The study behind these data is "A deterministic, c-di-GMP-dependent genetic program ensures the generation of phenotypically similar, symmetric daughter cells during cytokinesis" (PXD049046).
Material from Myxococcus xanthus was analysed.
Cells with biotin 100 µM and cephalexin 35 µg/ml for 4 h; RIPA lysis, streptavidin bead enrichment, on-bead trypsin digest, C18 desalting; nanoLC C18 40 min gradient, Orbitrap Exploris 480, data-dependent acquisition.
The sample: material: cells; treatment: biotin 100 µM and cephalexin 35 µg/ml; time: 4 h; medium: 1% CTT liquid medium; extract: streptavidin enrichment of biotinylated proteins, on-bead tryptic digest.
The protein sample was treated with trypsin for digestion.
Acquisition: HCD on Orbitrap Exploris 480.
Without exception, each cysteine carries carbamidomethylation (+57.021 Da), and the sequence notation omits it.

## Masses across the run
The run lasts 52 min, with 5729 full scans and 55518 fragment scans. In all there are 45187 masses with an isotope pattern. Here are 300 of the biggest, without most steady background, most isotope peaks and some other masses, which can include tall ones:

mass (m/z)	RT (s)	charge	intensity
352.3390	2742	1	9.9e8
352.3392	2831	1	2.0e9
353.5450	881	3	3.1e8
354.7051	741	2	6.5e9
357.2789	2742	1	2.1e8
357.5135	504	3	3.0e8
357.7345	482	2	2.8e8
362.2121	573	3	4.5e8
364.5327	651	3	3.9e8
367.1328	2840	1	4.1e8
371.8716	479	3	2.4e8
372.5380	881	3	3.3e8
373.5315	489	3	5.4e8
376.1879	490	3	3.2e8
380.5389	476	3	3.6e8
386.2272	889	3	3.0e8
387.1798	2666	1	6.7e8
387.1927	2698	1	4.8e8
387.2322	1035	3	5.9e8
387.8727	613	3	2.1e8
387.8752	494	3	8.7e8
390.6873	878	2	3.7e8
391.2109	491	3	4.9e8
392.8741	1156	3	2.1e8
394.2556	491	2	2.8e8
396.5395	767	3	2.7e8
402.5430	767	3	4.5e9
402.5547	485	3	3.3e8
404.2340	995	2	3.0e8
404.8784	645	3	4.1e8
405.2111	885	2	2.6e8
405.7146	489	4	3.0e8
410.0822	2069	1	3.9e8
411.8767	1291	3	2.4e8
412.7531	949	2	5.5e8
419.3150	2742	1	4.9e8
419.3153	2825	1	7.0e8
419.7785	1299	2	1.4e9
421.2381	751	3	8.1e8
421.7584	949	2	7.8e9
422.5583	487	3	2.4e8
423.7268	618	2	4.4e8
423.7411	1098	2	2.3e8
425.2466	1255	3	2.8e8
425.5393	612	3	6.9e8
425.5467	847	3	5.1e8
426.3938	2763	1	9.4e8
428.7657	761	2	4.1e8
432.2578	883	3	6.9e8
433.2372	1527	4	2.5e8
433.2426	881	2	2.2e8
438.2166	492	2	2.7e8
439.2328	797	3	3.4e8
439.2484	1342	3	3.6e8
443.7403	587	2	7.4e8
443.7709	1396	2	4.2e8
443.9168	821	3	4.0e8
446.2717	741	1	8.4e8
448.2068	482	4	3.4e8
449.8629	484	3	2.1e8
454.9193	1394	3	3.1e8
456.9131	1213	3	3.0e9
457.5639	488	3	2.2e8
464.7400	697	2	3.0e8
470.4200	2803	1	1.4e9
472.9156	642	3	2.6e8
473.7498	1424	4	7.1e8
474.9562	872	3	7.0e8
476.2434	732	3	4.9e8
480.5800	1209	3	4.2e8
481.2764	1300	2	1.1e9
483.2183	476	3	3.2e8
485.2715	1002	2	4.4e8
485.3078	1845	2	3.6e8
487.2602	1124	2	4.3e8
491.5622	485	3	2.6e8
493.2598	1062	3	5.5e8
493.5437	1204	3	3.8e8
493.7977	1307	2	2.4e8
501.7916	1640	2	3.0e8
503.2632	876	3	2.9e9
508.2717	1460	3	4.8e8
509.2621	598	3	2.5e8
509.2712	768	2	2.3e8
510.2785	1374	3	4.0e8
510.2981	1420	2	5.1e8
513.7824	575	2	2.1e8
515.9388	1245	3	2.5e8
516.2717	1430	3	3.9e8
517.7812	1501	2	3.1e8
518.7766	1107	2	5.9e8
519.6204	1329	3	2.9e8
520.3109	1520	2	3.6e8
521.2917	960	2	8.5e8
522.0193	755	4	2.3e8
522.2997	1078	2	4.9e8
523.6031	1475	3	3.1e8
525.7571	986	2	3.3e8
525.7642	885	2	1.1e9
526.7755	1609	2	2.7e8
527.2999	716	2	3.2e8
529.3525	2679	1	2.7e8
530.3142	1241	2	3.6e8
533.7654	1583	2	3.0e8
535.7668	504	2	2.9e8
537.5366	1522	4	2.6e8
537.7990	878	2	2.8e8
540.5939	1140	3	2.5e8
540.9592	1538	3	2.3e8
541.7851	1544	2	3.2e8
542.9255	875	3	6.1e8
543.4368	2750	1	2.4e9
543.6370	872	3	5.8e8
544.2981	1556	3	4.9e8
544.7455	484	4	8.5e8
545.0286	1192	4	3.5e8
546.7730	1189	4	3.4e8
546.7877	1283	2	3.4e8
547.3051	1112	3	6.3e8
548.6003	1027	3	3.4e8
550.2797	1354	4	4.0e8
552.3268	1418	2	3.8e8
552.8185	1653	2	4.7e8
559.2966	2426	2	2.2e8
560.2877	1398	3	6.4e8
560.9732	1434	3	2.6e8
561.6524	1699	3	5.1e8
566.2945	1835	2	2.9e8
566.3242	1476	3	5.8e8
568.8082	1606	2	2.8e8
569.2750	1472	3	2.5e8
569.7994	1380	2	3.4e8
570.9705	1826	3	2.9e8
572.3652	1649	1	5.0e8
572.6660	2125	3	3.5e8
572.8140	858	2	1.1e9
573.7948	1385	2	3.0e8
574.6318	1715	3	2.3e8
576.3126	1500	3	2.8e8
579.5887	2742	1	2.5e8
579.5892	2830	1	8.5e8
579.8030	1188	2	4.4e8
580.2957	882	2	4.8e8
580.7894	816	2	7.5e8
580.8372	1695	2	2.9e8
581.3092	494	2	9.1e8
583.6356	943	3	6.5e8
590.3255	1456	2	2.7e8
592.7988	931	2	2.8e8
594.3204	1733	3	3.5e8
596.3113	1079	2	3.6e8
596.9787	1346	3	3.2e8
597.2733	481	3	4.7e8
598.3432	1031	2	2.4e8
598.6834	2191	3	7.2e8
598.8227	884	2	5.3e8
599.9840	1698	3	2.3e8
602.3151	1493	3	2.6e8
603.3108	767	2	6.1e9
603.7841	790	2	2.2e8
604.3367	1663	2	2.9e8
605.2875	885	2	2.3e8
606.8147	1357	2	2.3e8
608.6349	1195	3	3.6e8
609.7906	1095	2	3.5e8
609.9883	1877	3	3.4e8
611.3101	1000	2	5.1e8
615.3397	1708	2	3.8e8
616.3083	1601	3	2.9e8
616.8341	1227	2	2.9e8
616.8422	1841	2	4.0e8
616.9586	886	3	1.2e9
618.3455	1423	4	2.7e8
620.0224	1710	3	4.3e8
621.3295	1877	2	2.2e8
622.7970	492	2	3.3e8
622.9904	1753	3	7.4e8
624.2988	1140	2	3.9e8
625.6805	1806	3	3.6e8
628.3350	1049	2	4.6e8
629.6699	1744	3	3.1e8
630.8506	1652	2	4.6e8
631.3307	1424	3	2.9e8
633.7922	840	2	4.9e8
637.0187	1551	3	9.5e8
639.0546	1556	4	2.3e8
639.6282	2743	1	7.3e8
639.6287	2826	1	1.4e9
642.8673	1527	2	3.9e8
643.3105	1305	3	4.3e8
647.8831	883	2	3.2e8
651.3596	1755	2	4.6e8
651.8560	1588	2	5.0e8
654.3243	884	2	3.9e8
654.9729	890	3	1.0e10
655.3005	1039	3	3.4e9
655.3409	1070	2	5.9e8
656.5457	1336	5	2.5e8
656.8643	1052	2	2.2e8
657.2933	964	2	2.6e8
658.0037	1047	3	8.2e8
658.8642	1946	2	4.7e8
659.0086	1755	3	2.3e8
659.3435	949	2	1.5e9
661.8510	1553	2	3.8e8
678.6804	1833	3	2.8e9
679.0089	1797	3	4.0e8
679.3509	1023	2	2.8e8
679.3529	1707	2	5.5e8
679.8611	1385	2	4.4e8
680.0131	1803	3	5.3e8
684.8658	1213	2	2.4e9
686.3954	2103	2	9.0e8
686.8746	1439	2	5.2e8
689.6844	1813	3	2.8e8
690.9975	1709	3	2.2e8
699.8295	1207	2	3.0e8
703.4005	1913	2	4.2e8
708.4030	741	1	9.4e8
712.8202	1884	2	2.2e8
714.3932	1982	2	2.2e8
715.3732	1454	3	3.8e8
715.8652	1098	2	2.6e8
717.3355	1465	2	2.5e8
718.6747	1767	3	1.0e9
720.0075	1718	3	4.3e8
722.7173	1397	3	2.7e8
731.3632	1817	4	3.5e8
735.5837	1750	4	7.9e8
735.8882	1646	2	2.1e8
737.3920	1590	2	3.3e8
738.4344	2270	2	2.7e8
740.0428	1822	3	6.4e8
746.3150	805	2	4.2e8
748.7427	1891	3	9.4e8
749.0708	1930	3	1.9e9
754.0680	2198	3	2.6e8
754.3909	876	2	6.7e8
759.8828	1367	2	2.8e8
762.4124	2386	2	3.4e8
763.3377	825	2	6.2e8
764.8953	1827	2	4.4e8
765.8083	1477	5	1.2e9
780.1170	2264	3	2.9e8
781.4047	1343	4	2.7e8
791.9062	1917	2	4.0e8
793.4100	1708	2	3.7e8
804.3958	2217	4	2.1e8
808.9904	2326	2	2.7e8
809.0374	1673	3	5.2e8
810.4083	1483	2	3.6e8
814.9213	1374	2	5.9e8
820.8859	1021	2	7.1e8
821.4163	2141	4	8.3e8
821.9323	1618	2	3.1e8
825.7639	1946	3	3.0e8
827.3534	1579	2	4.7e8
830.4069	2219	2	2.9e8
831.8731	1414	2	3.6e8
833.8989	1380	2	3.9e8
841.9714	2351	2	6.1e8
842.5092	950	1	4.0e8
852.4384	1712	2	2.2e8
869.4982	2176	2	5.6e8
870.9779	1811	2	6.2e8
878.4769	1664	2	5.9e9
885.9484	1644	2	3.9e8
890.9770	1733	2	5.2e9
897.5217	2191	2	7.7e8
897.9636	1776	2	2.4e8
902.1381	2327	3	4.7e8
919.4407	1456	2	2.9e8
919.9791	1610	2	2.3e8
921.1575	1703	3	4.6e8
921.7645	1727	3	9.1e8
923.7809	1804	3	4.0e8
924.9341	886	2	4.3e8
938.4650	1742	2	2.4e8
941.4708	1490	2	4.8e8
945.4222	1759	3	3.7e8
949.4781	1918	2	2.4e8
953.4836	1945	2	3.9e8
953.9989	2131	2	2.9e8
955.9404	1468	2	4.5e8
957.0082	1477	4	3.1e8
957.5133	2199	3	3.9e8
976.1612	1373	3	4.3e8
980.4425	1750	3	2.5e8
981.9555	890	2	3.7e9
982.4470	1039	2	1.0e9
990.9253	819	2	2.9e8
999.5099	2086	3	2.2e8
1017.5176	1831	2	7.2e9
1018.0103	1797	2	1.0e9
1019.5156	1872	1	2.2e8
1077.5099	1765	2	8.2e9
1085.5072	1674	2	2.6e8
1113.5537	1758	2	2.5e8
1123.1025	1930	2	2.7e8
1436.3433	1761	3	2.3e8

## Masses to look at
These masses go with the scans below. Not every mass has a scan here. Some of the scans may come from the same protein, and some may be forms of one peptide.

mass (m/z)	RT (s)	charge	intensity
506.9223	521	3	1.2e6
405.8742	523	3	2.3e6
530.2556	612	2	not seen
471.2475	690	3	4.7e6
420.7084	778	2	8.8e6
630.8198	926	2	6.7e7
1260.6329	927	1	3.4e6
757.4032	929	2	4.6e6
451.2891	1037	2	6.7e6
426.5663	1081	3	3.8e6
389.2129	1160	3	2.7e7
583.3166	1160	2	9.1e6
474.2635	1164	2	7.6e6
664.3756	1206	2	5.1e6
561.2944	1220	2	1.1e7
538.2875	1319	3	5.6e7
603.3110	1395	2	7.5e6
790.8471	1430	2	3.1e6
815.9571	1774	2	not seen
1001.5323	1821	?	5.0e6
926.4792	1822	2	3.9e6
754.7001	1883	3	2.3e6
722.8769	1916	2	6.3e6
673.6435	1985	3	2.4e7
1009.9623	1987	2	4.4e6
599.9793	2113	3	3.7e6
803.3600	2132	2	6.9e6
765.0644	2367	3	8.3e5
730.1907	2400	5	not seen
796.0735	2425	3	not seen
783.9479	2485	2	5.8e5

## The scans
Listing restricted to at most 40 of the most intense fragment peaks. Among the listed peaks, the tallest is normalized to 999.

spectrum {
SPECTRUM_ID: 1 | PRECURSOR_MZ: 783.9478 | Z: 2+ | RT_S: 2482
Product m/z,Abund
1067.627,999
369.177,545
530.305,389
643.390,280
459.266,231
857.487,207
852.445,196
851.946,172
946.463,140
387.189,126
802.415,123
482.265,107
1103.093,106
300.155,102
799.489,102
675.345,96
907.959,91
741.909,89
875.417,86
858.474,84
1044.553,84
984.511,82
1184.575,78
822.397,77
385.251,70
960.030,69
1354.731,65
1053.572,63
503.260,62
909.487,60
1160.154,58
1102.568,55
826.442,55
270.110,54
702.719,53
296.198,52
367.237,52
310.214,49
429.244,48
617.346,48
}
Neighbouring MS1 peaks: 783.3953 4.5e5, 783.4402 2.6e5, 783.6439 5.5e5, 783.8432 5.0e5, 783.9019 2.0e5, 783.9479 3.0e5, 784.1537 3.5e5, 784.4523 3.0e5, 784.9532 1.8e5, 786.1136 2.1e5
Explained peaks: 300.16 is b3; 369.18 is b4-H2O; 385.25 is y3; 387.19 is b4; 429.24 is y7 2+; 482.27 is b5-H2O; 857.49 is y7; 1067.63 is b10
Peptide: DAISIPIPFIDIPR, probability 0.90
Source protein: DUF444 family protein (BHS09_29140, A0A4Y6APH9)

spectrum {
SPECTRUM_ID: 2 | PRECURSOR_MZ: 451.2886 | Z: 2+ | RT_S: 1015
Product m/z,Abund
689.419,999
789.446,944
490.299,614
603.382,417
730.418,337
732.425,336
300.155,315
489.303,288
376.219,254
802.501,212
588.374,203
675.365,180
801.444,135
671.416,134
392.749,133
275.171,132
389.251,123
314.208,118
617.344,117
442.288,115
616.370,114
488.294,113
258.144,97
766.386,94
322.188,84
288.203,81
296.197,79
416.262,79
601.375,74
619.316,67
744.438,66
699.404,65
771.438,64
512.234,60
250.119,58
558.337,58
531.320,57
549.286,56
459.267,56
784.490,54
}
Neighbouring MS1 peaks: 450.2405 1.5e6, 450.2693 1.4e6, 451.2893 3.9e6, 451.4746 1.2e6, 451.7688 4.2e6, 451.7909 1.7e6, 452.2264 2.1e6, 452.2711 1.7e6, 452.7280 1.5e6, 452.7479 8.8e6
Explained peaks: 258.14 is y2-NH3; 275.17 is y2; 296.20 is b3-H2O; 314.21 is b3; 376.22 is y3; 392.75 is y7-H2O 2+; 442.29 is parent-H2O 2+; 489.30 is y4; 588.37 is y5; 671.42 is y6-H2O; 689.42 is y6; 784.49 is y7-H2O; 802.50 is y7
Peptide: VLTVLTQK, probability 0.99
Source protein: Large ribosomal subunit protein uL29 (rpmC, Q1D767)
Looks chimeric with: LGEITTLR (2+, m/z 451.77): 288.20 is y2; 300.16 is b3; 389.25 is y3; 490.30 is y4; 603.38 is y5; 732.43 is y6; 789.45 is y7

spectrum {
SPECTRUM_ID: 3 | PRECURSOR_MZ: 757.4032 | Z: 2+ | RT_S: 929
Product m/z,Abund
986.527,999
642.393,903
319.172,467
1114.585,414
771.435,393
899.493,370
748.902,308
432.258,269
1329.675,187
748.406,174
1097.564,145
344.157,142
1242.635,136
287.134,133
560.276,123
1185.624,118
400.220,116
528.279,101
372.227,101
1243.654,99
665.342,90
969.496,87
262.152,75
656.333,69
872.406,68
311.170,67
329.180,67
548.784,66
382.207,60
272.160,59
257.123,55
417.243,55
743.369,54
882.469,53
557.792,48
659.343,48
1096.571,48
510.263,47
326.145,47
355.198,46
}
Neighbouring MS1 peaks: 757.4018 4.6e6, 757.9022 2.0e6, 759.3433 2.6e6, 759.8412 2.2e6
Explained peaks: 257.12 is int GAQ; 262.15 is y2; 272.16 is b3; 287.13 is int AQS; 311.17 is b4-H2O; 319.17 is y3; 326.15 is int QSQ-H2O; 329.18 is b4; 344.16 is int QSQ; 372.23 is a5; 382.21 is b5-H2O; 400.22 is b5; 432.26 is y4; 510.26 is b6-H2O; 528.28 is b6; 548.78 is y10-H2O 2+; 557.79 is y10 2+; 642.39 is y6; 656.33 is y13-H2O 2+; 665.34 is y13 2+; 743.37 is b8; 748.41 is parent-H2O 2+; 748.90 is parent-H2O 2+ isotope; 771.44 is y7; 872.41 is b9; 882.47 is y8-NH3; 899.49 is y8; 969.50 is y9-NH3; 986.53 is y9; 1096.57 is y10-H2O; 1097.56 is y10-NH3; 1114.59 is y10; 1185.62 is y11; 1242.64 is y12; 1329.68 is y13
Peptide: LASGAQSQEPILGSR, probability 0.99
Source protein: DUF6484 domain-containing protein (MXAN_0284, Q1DFK9)

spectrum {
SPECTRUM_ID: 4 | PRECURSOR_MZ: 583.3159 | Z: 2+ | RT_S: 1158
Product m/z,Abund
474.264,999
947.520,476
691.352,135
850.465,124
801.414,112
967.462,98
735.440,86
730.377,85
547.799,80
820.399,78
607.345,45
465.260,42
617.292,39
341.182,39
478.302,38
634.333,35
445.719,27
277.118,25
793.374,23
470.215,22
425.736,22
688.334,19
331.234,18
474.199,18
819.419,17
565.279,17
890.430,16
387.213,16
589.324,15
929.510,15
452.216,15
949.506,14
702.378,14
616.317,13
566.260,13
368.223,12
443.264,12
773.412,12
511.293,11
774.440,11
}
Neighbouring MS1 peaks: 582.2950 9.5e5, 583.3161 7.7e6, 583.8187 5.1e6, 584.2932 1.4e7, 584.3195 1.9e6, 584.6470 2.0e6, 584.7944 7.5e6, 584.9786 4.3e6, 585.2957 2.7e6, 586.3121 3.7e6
Explained peaks: 277.12 is int EF; 331.23 is y3; 341.18 is int PDK; 368.22 is y6 2+; 425.74 is y7 2+; 465.26 is y8-H2O 2+; 474.26 is y8 2+; 478.30 is y4; 547.80 is y9 2+; 607.35 is y5; 617.29 is int PDKEF; 688.33 is b6; 730.38 is int PDKEFL; 735.44 is y6; 850.47 is y7; 929.51 is y8-H2O; 947.52 is y8
Peptide: AFPDKEFLAK, probability 0.99
Source protein: Serine-threonine protein kinase (MXAN_1088, Q1DDC5)
Looks chimeric with: SLFEGPQYAR (2+, m/z 584.29): 634.33 is y5; 691.35 is y6; 820.40 is y7; 967.46 is y8

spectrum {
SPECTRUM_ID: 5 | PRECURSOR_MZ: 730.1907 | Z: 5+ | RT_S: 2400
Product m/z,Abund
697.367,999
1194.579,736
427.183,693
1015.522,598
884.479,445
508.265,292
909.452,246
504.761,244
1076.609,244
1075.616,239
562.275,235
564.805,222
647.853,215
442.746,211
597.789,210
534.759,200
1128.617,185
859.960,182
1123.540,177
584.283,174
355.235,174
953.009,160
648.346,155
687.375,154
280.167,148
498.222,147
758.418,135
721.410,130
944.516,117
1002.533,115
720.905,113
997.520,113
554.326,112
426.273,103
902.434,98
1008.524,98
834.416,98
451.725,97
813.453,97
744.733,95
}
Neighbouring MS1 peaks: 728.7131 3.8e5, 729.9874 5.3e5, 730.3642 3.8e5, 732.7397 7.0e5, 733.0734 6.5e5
Explained peaks: no assignments
Peptide: no reliable match

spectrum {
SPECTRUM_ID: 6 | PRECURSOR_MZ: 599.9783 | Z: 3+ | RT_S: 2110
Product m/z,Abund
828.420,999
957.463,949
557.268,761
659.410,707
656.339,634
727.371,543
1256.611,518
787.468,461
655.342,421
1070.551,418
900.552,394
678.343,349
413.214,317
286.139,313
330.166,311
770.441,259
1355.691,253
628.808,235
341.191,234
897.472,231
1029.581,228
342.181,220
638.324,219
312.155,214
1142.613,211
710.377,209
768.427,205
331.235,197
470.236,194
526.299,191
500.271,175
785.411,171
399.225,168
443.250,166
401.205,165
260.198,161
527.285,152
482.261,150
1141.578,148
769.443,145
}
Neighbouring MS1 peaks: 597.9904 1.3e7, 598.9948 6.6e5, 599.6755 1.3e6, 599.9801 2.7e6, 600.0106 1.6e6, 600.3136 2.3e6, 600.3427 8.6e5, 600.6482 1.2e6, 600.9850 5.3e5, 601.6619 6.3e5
Explained peaks: 286.14 is int VDA; 312.16 is b3-H2O; 330.17 is b3; 341.19 is y3; 399.23 is int LVDA; 401.21 is int ETAV; 443.25 is b4; 470.24 is y4; 557.27 is y5; 628.81 is y12 2+; 638.32 is y6-H2O; 656.34 is y6; 678.34 is y13 2+; 710.38 is b7-H2O; 727.37 is y7; 785.41 is y15 2+; 828.42 is y8; 957.46 is y9; 1070.55 is y10; 1141.58 is y11; 1256.61 is y12; 1355.69 is y13
Peptide: VETLVDALETAVSEGHK, probability 0.99
Source protein: Helicase (HNV28_24870, A0A7Y4ILK8)
Looks chimeric with: NVQALEIELQSQLALK (3+, m/z 599.68): 260.20 is y2; 331.24 is y3; 413.21 is b4; 526.30 is b5; 655.34 is b6; 659.41 is y6; 768.43 is b7; 787.47 is y7; 897.47 is b8; 900.55 is y8

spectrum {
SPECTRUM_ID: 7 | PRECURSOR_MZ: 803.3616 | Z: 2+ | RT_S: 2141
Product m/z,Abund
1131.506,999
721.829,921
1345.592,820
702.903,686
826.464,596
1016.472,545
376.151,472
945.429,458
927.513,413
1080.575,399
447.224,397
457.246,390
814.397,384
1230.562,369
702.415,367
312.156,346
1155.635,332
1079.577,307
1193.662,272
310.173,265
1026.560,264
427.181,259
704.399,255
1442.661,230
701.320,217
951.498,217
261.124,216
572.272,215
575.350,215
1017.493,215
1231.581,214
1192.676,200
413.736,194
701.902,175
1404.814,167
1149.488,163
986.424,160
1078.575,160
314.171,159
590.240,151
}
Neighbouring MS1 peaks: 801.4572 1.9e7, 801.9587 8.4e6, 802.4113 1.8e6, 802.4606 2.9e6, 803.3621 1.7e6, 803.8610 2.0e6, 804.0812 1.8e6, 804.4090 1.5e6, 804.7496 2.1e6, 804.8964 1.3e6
Explained peaks: 261.12 is b2; 310.17 is y2; 312.16 is int PDV; 376.15 is b3; 427.18 is int PDVD; 457.25 is y3; 572.27 is y4; 590.24 is b5; 701.32 is y5; 721.83 is y12 2+; 814.40 is y6; 945.43 is y7; 1016.47 is y8; 1131.51 is y9; 1149.49 is b10; 1230.56 is y10; 1345.59 is y11; 1442.66 is y12
Peptide: YPDVDAMLEDFYK, probability 0.99
Source protein: Serine-threonine protein kinase (MXAN_1088, Q1DDC5)

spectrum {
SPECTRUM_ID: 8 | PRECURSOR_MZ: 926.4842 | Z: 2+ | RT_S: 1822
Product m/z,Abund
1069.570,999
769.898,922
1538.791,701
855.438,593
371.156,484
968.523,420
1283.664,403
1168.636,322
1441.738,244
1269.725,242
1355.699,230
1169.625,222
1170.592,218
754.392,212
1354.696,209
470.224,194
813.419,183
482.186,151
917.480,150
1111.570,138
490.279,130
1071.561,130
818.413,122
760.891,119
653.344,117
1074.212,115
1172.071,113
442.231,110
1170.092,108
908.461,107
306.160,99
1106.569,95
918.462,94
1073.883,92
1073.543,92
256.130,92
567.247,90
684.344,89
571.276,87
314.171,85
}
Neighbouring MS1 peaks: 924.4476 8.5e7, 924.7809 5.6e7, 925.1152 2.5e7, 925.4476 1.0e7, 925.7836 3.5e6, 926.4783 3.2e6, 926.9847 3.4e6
Explained peaks: 256.13 is int PSA; 306.16 is y2; 314.17 is b3; 371.16 is int PSAD; 470.22 is int PSADV; 490.28 is y4; 653.34 is y5; 754.39 is y6; 760.89 is y14-H2O 2+; 769.90 is y14 2+; 855.44 is y7; 917.48 is parent-H2O 2+; 968.52 is y8; 1069.57 is y9; 1168.64 is y10; 1283.66 is y11; 1354.70 is y12; 1355.70 is y12 isotope; 1441.74 is y13; 1538.79 is y14
Peptide: ALEPSADVTLTTYAIMR, probability 0.90
Source protein: Helicase (HNV28_24870, A0A7Y4ILK8)

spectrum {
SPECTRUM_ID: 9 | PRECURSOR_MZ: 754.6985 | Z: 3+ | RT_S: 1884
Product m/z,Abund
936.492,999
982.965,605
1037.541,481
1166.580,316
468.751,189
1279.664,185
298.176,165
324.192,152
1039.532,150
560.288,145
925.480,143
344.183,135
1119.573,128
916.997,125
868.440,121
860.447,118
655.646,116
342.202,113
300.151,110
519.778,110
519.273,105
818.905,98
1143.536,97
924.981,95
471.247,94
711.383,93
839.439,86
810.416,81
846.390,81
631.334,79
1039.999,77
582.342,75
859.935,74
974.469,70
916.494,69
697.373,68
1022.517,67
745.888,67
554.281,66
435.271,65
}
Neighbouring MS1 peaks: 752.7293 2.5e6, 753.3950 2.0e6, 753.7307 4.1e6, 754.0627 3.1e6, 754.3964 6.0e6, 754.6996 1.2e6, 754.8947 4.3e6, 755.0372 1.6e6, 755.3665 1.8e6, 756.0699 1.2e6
Explained peaks: 298.18 is b3; 560.29 is y10 2+; 655.65 is y18 3+; 860.45 is y7-H2O; 982.97 is y18 2+; 1022.52 is y9; 1119.57 is y10; 1143.54 is b11
Peptide: SPLPSEVNPEAPSGLDQLFDK, carrying a sodium ion in place of a proton (+21.982 Da) at an undetermined site, probability 0.40
Source protein: Serine-threonine protein kinase (MXAN_1088, Q1DDC5), if the peptide is right

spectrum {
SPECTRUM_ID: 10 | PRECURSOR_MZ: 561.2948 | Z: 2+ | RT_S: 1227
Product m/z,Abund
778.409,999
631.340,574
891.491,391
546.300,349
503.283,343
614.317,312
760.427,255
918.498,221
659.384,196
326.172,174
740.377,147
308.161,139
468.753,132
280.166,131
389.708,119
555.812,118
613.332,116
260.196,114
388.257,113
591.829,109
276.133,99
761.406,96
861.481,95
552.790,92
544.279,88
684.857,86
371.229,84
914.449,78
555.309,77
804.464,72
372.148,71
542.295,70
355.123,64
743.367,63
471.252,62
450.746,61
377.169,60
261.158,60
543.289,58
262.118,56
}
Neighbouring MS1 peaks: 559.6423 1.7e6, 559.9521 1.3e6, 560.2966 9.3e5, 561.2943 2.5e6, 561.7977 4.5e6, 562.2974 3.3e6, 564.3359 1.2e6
Explained peaks: 260.20 is y2; 261.16 is int LF; 276.13 is int FQ; 326.17 is b3-H2O; 371.23 is y3-NH3; 372.15 is int QDQ; 388.26 is y3; 389.71 is y6 2+; 503.28 is y4; 613.33 is y5-H2O; 614.32 is y5-NH3; 631.34 is y5; 778.41 is y6; 891.49 is y7
Peptide: ETLFQDQLK, probability 0.99
Source protein: Large ribosomal subunit protein uL29 (rpmC, Q1D767)

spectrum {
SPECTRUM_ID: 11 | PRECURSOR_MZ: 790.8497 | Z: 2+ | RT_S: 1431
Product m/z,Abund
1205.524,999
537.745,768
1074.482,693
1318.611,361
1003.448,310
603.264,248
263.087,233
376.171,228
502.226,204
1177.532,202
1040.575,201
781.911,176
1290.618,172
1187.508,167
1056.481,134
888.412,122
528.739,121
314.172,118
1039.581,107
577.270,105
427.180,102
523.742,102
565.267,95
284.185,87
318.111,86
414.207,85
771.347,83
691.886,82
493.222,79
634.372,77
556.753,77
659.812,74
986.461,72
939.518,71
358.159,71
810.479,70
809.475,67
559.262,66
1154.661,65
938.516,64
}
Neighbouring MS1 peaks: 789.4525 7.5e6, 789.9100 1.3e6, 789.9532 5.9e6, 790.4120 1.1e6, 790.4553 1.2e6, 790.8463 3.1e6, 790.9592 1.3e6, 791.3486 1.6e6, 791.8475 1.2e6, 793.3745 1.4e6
Explained peaks: 263.09 is y2; 318.11 is int DAM; 358.16 is y3-H2O; 376.17 is y3; 414.21 is b3; 427.18 is int PDVD; 493.22 is b8-H2O 2+; 502.23 is b8 2+; 528.74 is b9-H2O 2+; 537.75 is b9 2+; 559.26 is b4-H2O; 577.27 is b4; 603.26 is b10 2+; 659.81 is b11 2+; 771.35 is b6-H2O; 888.41 is b7; 1003.45 is b8; 1056.48 is b9-H2O; 1074.48 is b9; 1177.53 is a10; 1187.51 is b10-H2O; 1205.52 is b10; 1290.62 is a11; 1318.61 is b11
Peptide: EQRYPDVDAMLED, probability 0.99
Source protein: Serine-threonine protein kinase (MXAN_1088, Q1DDC5)

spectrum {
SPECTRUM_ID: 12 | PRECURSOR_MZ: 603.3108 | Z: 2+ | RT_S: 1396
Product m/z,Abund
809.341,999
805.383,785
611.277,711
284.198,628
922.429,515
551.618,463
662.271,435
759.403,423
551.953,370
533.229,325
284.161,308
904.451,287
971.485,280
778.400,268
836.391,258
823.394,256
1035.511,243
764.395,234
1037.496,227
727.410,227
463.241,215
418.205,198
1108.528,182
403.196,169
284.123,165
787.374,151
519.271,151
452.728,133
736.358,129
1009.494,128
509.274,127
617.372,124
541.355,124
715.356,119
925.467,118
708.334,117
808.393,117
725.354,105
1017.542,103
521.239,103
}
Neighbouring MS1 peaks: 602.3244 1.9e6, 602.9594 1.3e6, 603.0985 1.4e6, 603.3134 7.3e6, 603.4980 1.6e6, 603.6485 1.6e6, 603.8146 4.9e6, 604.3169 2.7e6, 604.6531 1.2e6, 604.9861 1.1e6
Explained peaks: 284.20 is b3; 418.21 is y4; 533.23 is y5; 662.27 is y6; 809.34 is y7; 922.43 is y8; 1035.51 is y9
Peptide: AVLLFEN(deam)GDAR, probability 0.99
Source protein: DUF6484 domain-containing protein (MXAN_0284, Q1DFK9)

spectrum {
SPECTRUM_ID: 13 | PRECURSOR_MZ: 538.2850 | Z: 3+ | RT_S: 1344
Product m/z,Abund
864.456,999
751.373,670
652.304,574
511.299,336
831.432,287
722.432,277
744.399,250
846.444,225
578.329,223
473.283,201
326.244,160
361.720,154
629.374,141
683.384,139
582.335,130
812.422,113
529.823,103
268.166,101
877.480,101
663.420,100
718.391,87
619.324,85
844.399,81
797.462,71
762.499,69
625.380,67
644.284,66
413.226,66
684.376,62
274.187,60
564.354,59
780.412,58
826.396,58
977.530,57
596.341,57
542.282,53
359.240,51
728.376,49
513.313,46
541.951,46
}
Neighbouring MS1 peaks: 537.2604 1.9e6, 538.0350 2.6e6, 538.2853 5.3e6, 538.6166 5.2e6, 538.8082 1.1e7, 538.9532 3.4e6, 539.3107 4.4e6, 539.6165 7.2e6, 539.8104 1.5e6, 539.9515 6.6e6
Explained peaks: 359.24 is y3; 473.28 is y4; 578.33 is b6-H2O; 596.34 is b6; 629.37 is y6; 744.40 is y7; 831.43 is y8
Peptide: EAKPGIWSN(deam)GVNLAR, probability 0.90
Source protein: Helicase (HNV28_24870, A0A7Y4ILK8)

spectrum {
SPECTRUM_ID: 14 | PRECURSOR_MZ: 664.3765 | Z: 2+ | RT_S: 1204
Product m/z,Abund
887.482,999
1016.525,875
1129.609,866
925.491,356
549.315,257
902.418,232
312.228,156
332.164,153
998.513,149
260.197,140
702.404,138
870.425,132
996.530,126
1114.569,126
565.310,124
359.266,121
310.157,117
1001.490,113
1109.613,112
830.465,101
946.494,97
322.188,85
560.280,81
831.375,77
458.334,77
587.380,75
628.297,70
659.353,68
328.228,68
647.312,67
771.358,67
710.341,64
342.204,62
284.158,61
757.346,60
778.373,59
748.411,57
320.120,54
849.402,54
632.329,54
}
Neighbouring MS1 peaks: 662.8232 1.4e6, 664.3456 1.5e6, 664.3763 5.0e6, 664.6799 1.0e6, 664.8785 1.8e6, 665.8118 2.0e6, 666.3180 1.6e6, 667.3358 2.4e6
Explained peaks: 260.20 is y2; 312.23 is b3; 342.20 is int VIE; 359.27 is y3; 458.33 is y4; 565.31 is y10 2+; 587.38 is y5; 702.40 is y6; 830.47 is y7; 870.43 is b8; 887.48 is y8; 998.51 is y9-H2O; 1016.53 is y9; 1129.61 is y10
Peptide: VVIEGQDEVVLK, probability 0.99
Source protein: DUF6484 domain-containing protein (MXAN_0284, Q1DFK9)

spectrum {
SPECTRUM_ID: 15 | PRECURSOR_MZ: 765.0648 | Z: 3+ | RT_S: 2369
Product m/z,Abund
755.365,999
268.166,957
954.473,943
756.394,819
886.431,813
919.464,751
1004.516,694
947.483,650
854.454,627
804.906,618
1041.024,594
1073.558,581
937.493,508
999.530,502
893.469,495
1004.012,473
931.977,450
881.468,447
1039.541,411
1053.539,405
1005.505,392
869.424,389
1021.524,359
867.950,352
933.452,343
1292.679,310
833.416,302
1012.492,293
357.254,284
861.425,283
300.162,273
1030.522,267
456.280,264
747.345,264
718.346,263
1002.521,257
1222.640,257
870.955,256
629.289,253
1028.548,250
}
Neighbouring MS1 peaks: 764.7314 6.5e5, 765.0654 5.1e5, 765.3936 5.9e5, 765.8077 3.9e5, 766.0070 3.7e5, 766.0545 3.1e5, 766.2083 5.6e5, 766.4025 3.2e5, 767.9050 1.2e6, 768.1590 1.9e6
Explained peaks: 268.17 is b3-H2O; 456.28 is b5; 718.35 is y12-NH3 2+; 755.37 is y13 2+; 756.39 is y6; 804.91 is y14 2+; 833.42 is b16-H2O 2+; 869.42 is y15 2+; 893.47 is y7; 954.47 is y17 2+; 1004.01 is y18 2+; 1004.52 is y18 2+ isotope; 1021.52 is y8; 1030.52 is y19-H2O 2+; 1039.54 is y19 2+; 1053.54 is b11-H2O; 1292.68 is y11
Peptide: LTAVAVEVGCASLQHFSSLFR as its M+1 isotope, probability 0.99
Source protein: AraC family transcriptional regulator (BHS09_03185, A0AAE6KQB9)

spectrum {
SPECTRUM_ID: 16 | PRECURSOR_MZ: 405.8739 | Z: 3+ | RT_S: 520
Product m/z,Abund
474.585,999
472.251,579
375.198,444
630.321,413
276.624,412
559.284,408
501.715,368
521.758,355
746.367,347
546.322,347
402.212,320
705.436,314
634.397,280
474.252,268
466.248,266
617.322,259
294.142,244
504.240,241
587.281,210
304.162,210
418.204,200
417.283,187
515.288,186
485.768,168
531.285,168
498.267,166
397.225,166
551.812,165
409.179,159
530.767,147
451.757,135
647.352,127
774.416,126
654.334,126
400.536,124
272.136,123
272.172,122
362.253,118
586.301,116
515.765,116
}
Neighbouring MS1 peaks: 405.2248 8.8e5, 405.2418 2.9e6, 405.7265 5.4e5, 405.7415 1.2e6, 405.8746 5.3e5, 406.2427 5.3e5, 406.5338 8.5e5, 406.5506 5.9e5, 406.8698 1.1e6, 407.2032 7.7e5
Explained peaks: 304.16 is y2; 375.20 is y3; 402.21 is b4; 472.25 is y4; 498.27 is b5-NH3; 515.29 is b5; 586.30 is y5; 630.32 is b6
Peptide: RTGSLDNPAER, probability 0.99
Source protein: Large ribosomal subunit protein uL29 (rpmC, Q1D767)

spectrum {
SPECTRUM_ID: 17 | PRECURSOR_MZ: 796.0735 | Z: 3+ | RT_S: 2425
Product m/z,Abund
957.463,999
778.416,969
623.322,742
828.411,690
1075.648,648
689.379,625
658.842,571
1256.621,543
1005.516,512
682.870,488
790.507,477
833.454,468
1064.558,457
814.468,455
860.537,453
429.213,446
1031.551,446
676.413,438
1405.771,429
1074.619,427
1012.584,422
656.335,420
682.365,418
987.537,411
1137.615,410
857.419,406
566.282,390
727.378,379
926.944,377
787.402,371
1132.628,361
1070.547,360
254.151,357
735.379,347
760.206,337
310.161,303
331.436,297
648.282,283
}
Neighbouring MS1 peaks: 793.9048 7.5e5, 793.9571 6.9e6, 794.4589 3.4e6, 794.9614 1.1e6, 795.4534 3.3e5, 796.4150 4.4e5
Relative to scan 6, this peptide measures about 588.29 Da heavier. Recurring here: scan 6's y6, y7, y8, y9, y10 and y12. Moved by the same mass: that scan's b4 to 1031.55 (b10 here).
Explained peaks: 623.32 is b12 2+; 656.34 is y6; 658.84 is b13 2+; 727.38 is y7; 828.41 is y8; 857.42 is b17-NH3 2+; 957.46 is y9; 1031.55 is b10; 1070.55 is y10; 1256.62 is y12
Peptide: ANTSSKVETLVDALETAVSEGHK, probability 0.90
Source protein: Helicase (HNV28_24870, A0A7Y4ILK8)

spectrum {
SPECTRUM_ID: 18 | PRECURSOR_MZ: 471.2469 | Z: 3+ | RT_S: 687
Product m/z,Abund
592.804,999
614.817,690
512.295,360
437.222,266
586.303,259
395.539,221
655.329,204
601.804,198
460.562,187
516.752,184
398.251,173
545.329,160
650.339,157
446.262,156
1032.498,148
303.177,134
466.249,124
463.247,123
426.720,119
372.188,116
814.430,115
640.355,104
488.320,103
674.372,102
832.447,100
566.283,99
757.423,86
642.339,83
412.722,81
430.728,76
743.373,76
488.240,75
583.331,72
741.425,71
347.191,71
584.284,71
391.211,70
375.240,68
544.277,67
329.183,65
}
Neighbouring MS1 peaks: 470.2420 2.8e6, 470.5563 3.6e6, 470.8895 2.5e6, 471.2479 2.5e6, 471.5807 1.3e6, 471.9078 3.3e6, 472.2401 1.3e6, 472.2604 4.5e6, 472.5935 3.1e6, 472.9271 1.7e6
Explained peaks: 303.18 is y2; 395.54 is y10 3+; 544.28 is y9 2+; 584.28 is y10-NH3 2+; 592.80 is y10 2+; 642.34 is y11 2+
Peptide: GAVPLRDEAAEQR, probability 0.90
Source protein: Helicase (HNV28_24870, A0A7Y4ILK8)

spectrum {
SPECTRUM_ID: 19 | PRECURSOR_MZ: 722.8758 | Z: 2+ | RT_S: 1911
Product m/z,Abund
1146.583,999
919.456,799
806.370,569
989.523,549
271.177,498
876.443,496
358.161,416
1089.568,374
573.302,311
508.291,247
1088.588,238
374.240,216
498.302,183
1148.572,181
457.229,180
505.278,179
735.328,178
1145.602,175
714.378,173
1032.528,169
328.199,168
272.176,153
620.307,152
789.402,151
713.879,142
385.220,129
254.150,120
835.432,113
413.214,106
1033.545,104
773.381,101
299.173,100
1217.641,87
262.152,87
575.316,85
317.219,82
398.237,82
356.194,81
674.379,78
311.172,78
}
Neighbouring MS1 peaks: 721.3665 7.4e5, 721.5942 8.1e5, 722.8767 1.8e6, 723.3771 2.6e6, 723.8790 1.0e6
Explained peaks: 271.18 is a4; 299.17 is b4; 317.22 is y3; 328.20 is a5; 356.19 is b5; 374.24 is y4; 385.22 is a6; 413.21 is b6; 505.28 is y5; 508.29 is b7-H2O; 620.31 is y6; 713.88 is parent-H2O 2+; 714.38 is parent-H2O 2+ isotope; 735.33 is y7; 806.37 is y8; 919.46 is y9; 1089.57 is y11; 1146.58 is y12
Peptide: GAGLGGILADDMGLGK, probability 0.99
Source protein: Helicase (HNV28_24870, A0A7Y4ILK8)

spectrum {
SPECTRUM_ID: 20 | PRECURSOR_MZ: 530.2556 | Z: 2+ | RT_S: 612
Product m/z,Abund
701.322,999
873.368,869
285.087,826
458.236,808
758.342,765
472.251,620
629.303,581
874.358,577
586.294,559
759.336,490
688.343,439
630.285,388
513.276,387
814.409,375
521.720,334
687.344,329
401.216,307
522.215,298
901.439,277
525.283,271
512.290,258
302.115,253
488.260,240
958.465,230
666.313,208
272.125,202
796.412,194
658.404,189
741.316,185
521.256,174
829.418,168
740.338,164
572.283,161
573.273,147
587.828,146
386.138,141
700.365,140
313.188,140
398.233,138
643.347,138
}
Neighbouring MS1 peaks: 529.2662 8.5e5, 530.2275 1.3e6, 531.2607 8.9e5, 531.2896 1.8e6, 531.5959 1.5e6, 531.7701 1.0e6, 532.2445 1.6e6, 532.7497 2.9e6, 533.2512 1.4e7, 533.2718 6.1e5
Explained peaks: 472.25 is y4; 521.26 is parent-H2O 2+; 586.29 is y5; 701.32 is y6; 814.41 is y7; 901.44 is y8; 958.47 is y9
Peptide: TGSLDNPAER, probability 0.99
Source protein: Large ribosomal subunit protein uL29 (rpmC, Q1D767)
Looks chimeric with: WDEGNGPER (2+, m/z 530.23): 302.12 is b2; 401.22 is y3; 458.24 is y4; 572.28 is y5; 629.30 is y6; 758.34 is y7; 873.37 is y8

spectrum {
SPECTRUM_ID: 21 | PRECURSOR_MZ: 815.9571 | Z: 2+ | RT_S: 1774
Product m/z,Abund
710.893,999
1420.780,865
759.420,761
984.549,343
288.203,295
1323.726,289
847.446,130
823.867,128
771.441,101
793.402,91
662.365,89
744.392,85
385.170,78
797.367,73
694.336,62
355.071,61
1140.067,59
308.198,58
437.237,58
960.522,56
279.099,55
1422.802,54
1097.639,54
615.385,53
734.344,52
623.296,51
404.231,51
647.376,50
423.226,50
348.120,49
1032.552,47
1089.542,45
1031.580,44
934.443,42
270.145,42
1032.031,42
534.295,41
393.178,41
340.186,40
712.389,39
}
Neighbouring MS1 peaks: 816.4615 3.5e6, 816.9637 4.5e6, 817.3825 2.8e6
Explained peaks: 288.20 is y2; 308.20 is b3; 340.19 is int PEL; 437.24 is int PPEL; 534.30 is b5; 647.38 is b6; 662.37 is y12 2+; 710.89 is y13 2+; 759.42 is y14 2+; 984.55 is y9; 1097.64 is y10; 1323.73 is y12; 1420.78 is y13
Peptide: LPPPELPAELNATLR, probability 0.90
Source protein: Helicase (HNV28_24870, A0A7Y4ILK8)

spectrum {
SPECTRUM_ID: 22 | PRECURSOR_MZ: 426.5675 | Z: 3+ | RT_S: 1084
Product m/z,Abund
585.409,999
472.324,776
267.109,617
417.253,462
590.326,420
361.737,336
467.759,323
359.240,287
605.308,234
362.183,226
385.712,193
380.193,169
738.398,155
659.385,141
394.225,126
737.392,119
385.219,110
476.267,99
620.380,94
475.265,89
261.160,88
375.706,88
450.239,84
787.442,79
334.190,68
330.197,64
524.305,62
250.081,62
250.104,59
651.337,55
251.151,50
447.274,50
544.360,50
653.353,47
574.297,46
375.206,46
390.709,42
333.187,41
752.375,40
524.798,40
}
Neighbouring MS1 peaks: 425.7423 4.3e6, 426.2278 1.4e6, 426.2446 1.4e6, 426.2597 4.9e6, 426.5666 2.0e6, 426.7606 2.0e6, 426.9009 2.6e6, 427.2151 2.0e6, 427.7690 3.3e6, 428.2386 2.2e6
Compared with scan 10, the neutral mass is about 156.11 Da heavier. Moved by the same mass, divided by the ion's charge: that scan's y3 to 544.36 (y4 here), y4 to 659.39 (y5 here), y5 to 787.44 (y6 here), y6 2+ to 467.76 (y7 2+ here).
Explained peaks: 330.20 is y5 2+; 385.22 is y6-H2O 2+; 385.71 is y6-NH3 2+; 394.23 is y6 2+; 467.76 is y7 2+; 524.31 is y8 2+; 544.36 is y4; 659.39 is y5; 787.44 is y6
Peptide: ETLFQDQLKR, probability 0.99
Source protein: Large ribosomal subunit protein uL29 (rpmC, Q1D767)
Looks chimeric with: EHILLAR (2+, m/z 426.26): 267.11 is b2; 359.24 is y3; 380.19 is b3; 472.32 is y4; 585.41 is y5

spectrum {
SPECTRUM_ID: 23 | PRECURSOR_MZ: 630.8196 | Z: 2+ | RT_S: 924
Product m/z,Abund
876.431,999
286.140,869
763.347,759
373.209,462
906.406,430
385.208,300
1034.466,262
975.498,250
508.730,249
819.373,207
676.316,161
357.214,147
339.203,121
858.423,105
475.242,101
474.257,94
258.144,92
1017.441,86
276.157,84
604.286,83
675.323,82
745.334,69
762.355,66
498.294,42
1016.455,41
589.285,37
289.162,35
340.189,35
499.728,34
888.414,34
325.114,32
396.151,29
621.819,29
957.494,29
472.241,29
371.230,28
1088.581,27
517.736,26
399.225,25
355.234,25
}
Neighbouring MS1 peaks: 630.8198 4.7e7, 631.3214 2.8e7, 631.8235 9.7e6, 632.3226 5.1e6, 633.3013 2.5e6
Explained peaks: 258.14 is a3; 276.16 is y2; 286.14 is b3; 357.21 is a4; 373.21 is y3; 385.21 is b4; 474.26 is y4; 498.29 is b5; 589.29 is y5; 621.82 is parent-H2O 2+; 676.32 is y6; 745.33 is y7-H2O; 763.35 is y7; 858.42 is y8-H2O; 876.43 is y8; 957.49 is y9-H2O; 975.50 is y9; 1088.58 is y10
Peptide: GDLVISSDTPKE, probability 0.99
Source protein: Serine-threonine protein kinase (MXAN_1088, Q1DDC5)
Looks chimeric with: LLQSGSAEWNR (2+, m/z 630.82): 289.16 is y2; 355.23 is b3; 475.24 is y3; 604.29 is y4; 675.32 is y5; 762.36 is y6; 819.37 is y7; 906.41 is y8; 1034.47 is y9

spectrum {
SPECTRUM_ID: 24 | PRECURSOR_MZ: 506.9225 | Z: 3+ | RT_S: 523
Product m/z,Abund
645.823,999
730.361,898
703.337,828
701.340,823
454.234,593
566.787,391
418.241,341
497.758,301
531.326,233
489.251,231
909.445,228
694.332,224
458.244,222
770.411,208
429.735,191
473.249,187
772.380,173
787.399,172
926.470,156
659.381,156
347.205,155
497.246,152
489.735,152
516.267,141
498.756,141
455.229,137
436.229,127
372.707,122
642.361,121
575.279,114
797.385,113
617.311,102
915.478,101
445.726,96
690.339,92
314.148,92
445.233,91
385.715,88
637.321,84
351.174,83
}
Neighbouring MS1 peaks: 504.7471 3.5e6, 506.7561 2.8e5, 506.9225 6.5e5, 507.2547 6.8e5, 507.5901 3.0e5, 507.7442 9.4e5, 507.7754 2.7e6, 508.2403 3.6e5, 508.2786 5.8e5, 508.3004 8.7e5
Explained peaks: 516.27 is y9 2+; 566.79 is y10 2+; 617.31 is y11 2+; 645.82 is y12 2+; 690.34 is y6; 694.33 is y13-H2O 2+; 703.34 is y13 2+
Peptide: LDGTTANRGEVTER, probability 0.90
Source protein: Helicase (HNV28_24870, A0A7Y4ILK8)
Looks chimeric with: GGQAPMPSNR (2+, m/z 507.74): 314.15 is b4; 473.25 is y4; 701.34 is y6; 772.38 is y7

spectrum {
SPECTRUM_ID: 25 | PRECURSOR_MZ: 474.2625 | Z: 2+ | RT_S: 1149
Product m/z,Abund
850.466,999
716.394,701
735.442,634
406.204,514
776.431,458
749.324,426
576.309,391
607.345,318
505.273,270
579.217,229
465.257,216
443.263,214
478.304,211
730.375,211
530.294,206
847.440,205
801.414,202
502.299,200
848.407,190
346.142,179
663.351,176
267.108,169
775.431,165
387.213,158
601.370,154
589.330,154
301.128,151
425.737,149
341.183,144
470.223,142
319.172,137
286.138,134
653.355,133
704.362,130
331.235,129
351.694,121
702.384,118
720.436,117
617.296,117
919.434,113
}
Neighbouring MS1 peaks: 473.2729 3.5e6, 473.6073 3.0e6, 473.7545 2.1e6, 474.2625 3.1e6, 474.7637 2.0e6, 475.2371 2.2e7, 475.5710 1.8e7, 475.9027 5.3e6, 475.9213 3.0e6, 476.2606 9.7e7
Against scan 4, this peptide measures about 218.11 Da lighter. The peaks in common include that scan's y3, y4, y5, y6, y7 and y7 2+. Moved by the same mass: scan 4's b6 to 470.22 (b4 here).
Explained peaks: 331.24 is y3; 341.18 is b3; 425.74 is y7 2+; 465.26 is parent-H2O 2+; 470.22 is b4; 478.30 is y4; 589.33 is y5-H2O; 607.35 is y5; 617.30 is b5; 702.38 is a6; 730.38 is b6; 735.44 is y6; 801.41 is b7; 850.47 is y7
Peptide: PDKEFLAK, probability 0.99
Source protein: Serine-threonine protein kinase (MXAN_1088, Q1DDC5)

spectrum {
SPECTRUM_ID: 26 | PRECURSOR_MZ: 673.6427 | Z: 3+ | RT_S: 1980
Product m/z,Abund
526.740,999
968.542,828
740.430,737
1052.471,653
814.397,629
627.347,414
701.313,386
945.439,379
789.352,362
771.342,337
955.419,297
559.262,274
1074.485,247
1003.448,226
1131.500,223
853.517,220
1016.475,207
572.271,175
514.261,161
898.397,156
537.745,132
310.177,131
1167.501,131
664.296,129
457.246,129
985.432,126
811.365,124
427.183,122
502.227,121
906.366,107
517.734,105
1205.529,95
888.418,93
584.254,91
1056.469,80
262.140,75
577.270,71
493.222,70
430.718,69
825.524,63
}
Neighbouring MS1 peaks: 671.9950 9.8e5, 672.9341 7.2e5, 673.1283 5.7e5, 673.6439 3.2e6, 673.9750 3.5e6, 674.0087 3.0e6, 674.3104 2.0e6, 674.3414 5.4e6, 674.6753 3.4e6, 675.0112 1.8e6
Against scan 7, this peptide measures about 413.20 Da heavier. The peaks in common include that scan's y2, y3, y4, y5, y6, y7, y8 and y9. Shifted by that mass: scan 7's b3 to 789.35 (b6 here), b5 to 1003.45 (b8 here).
Explained peaks: 310.18 is y2; 427.18 is int PDVD; 457.25 is y3; 493.22 is b8-H2O 2+; 502.23 is b8 2+; 537.75 is b9 2+; 559.26 is b4-H2O; 572.27 is y4; 577.27 is b4; 664.30 is y11-H2O 2+; 701.31 is y5; 771.34 is b6-H2O; 789.35 is b6; 814.40 is y6; 888.42 is b7; 945.44 is y7; 985.43 is b8-H2O; 1003.45 is b8; 1016.48 is y8; 1056.47 is b9-H2O; 1074.49 is b9; 1131.50 is y9; 1205.53 is b10
Peptide: EQRYPDVDAMLEDFYK, probability 0.99
Source protein: Serine-threonine protein kinase (MXAN_1088, Q1DDC5)
Looks chimeric with: ERIDLLLDPGSFCELDK (3+, m/z 674.01): 262.14 is y2; 514.26 is b4; 627.35 is b5; 740.43 is b6; 811.37 is y6; 853.52 is b7; 898.40 is y7; 955.42 is y8; 968.54 is b8; 1052.47 is y9; 1167.50 is y10

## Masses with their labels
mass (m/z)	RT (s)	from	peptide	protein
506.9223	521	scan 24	LDGTTANRGEVTER	Helicase (A0A7Y4ILK8)
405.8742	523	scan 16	RTGSLDNPAER	rpmC
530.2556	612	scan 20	TGSLDNPAER	rpmC
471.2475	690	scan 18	GAVPLRDEAAEQR	Helicase (A0A7Y4ILK8)
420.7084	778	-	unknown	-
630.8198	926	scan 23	GDLVISSDTPKE	Serine-threonine protein kinase (Q1DDC5)
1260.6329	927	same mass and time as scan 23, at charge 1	GDLVISSDTPKE	Serine-threonine protein kinase (Q1DDC5)
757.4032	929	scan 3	LASGAQSQEPILGSR	DUF6484 domain-containing protein (Q1DFK9)
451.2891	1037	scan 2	VLTVLTQK	rpmC
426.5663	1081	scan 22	ETLFQDQLKR	rpmC
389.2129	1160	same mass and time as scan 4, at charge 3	AFPDKEFLAK	Serine-threonine protein kinase (Q1DDC5)
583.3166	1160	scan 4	AFPDKEFLAK	Serine-threonine protein kinase (Q1DDC5)
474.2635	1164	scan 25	PDKEFLAK	Serine-threonine protein kinase (Q1DDC5)
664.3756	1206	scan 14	VVIEGQDEVVLK	DUF6484 domain-containing protein (Q1DFK9)
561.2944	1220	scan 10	ETLFQDQLK	rpmC
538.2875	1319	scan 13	EAKPGIWSN(deam)GVNLAR	Helicase (A0A7Y4ILK8)
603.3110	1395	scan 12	AVLLFEN(deam)GDAR	DUF6484 domain-containing protein (Q1DFK9)
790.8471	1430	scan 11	EQRYPDVDAMLED	Serine-threonine protein kinase (Q1DDC5)
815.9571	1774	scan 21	LPPPELPAELNATLR	Helicase (A0A7Y4ILK8)
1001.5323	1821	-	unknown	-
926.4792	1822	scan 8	ALEPSADVTLTTYAIMR	Helicase (A0A7Y4ILK8)
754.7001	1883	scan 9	SPLPSEVNPEAPSGLDQLFDK with a sodium ion in place of a proton (+21.982 Da) (unlocalised) (only a guess)	Serine-threonine protein kinase (Q1DDC5), if the peptide is right
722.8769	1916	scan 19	GAGLGGILADDMGLGK	Helicase (A0A7Y4ILK8)
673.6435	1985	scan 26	EQRYPDVDAMLEDFYK	Serine-threonine protein kinase (Q1DDC5)
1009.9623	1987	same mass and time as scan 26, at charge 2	EQRYPDVDAMLEDFYK	Serine-threonine protein kinase (Q1DDC5)
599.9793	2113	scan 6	VETLVDALETAVSEGHK	Helicase (A0A7Y4ILK8)
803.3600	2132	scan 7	YPDVDAMLEDFYK	Serine-threonine protein kinase (Q1DDC5)
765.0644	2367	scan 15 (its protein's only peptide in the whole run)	LTAVAVEVGCASLQHFSSLFR as its M+1 isotope	AraC family transcriptional regulator (A0AAE6KQB9) (rests on one peptide)
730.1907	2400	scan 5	unknown	-
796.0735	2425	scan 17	ANTSSKVETLVDALETAVSEGHK	Helicase (A0A7Y4ILK8)
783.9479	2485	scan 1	DAISIPIPFIDIPR	DUF444 family protein (A0A4Y6APH9)

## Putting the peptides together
- Scans 2, 10, 16, 20 and 22: 5 peptides of Large ribosomal subunit protein uL29 (rpmC, Q1D767). These scans cover residues 28-48 and 58-65 of its 68 residues.
- Scans 3, 12 and 14: 3 peptides of DUF6484 domain-containing protein (MXAN_0284, Q1DFK9). These scans cover residues 10-24, 72-82 and 124-135 of its 174 residues.
- Scans 4, 7, 11, 23, 25 and 26: 6 peptides of Serine-threonine protein kinase (MXAN_1088, Q1DDC5). These scans cover residues 479-516 of its 516 residues. Scan 9 may belong here too.
- Scans 6, 8, 13, 17, 18, 19, 21 and 24: 8 peptides of Helicase (HNV28_24870, A0A7Y4ILK8). These scans cover residues 14-28, 342-354, 529-543, 558-573, 619-635, 814-836 and 864-877 of its 983 residues.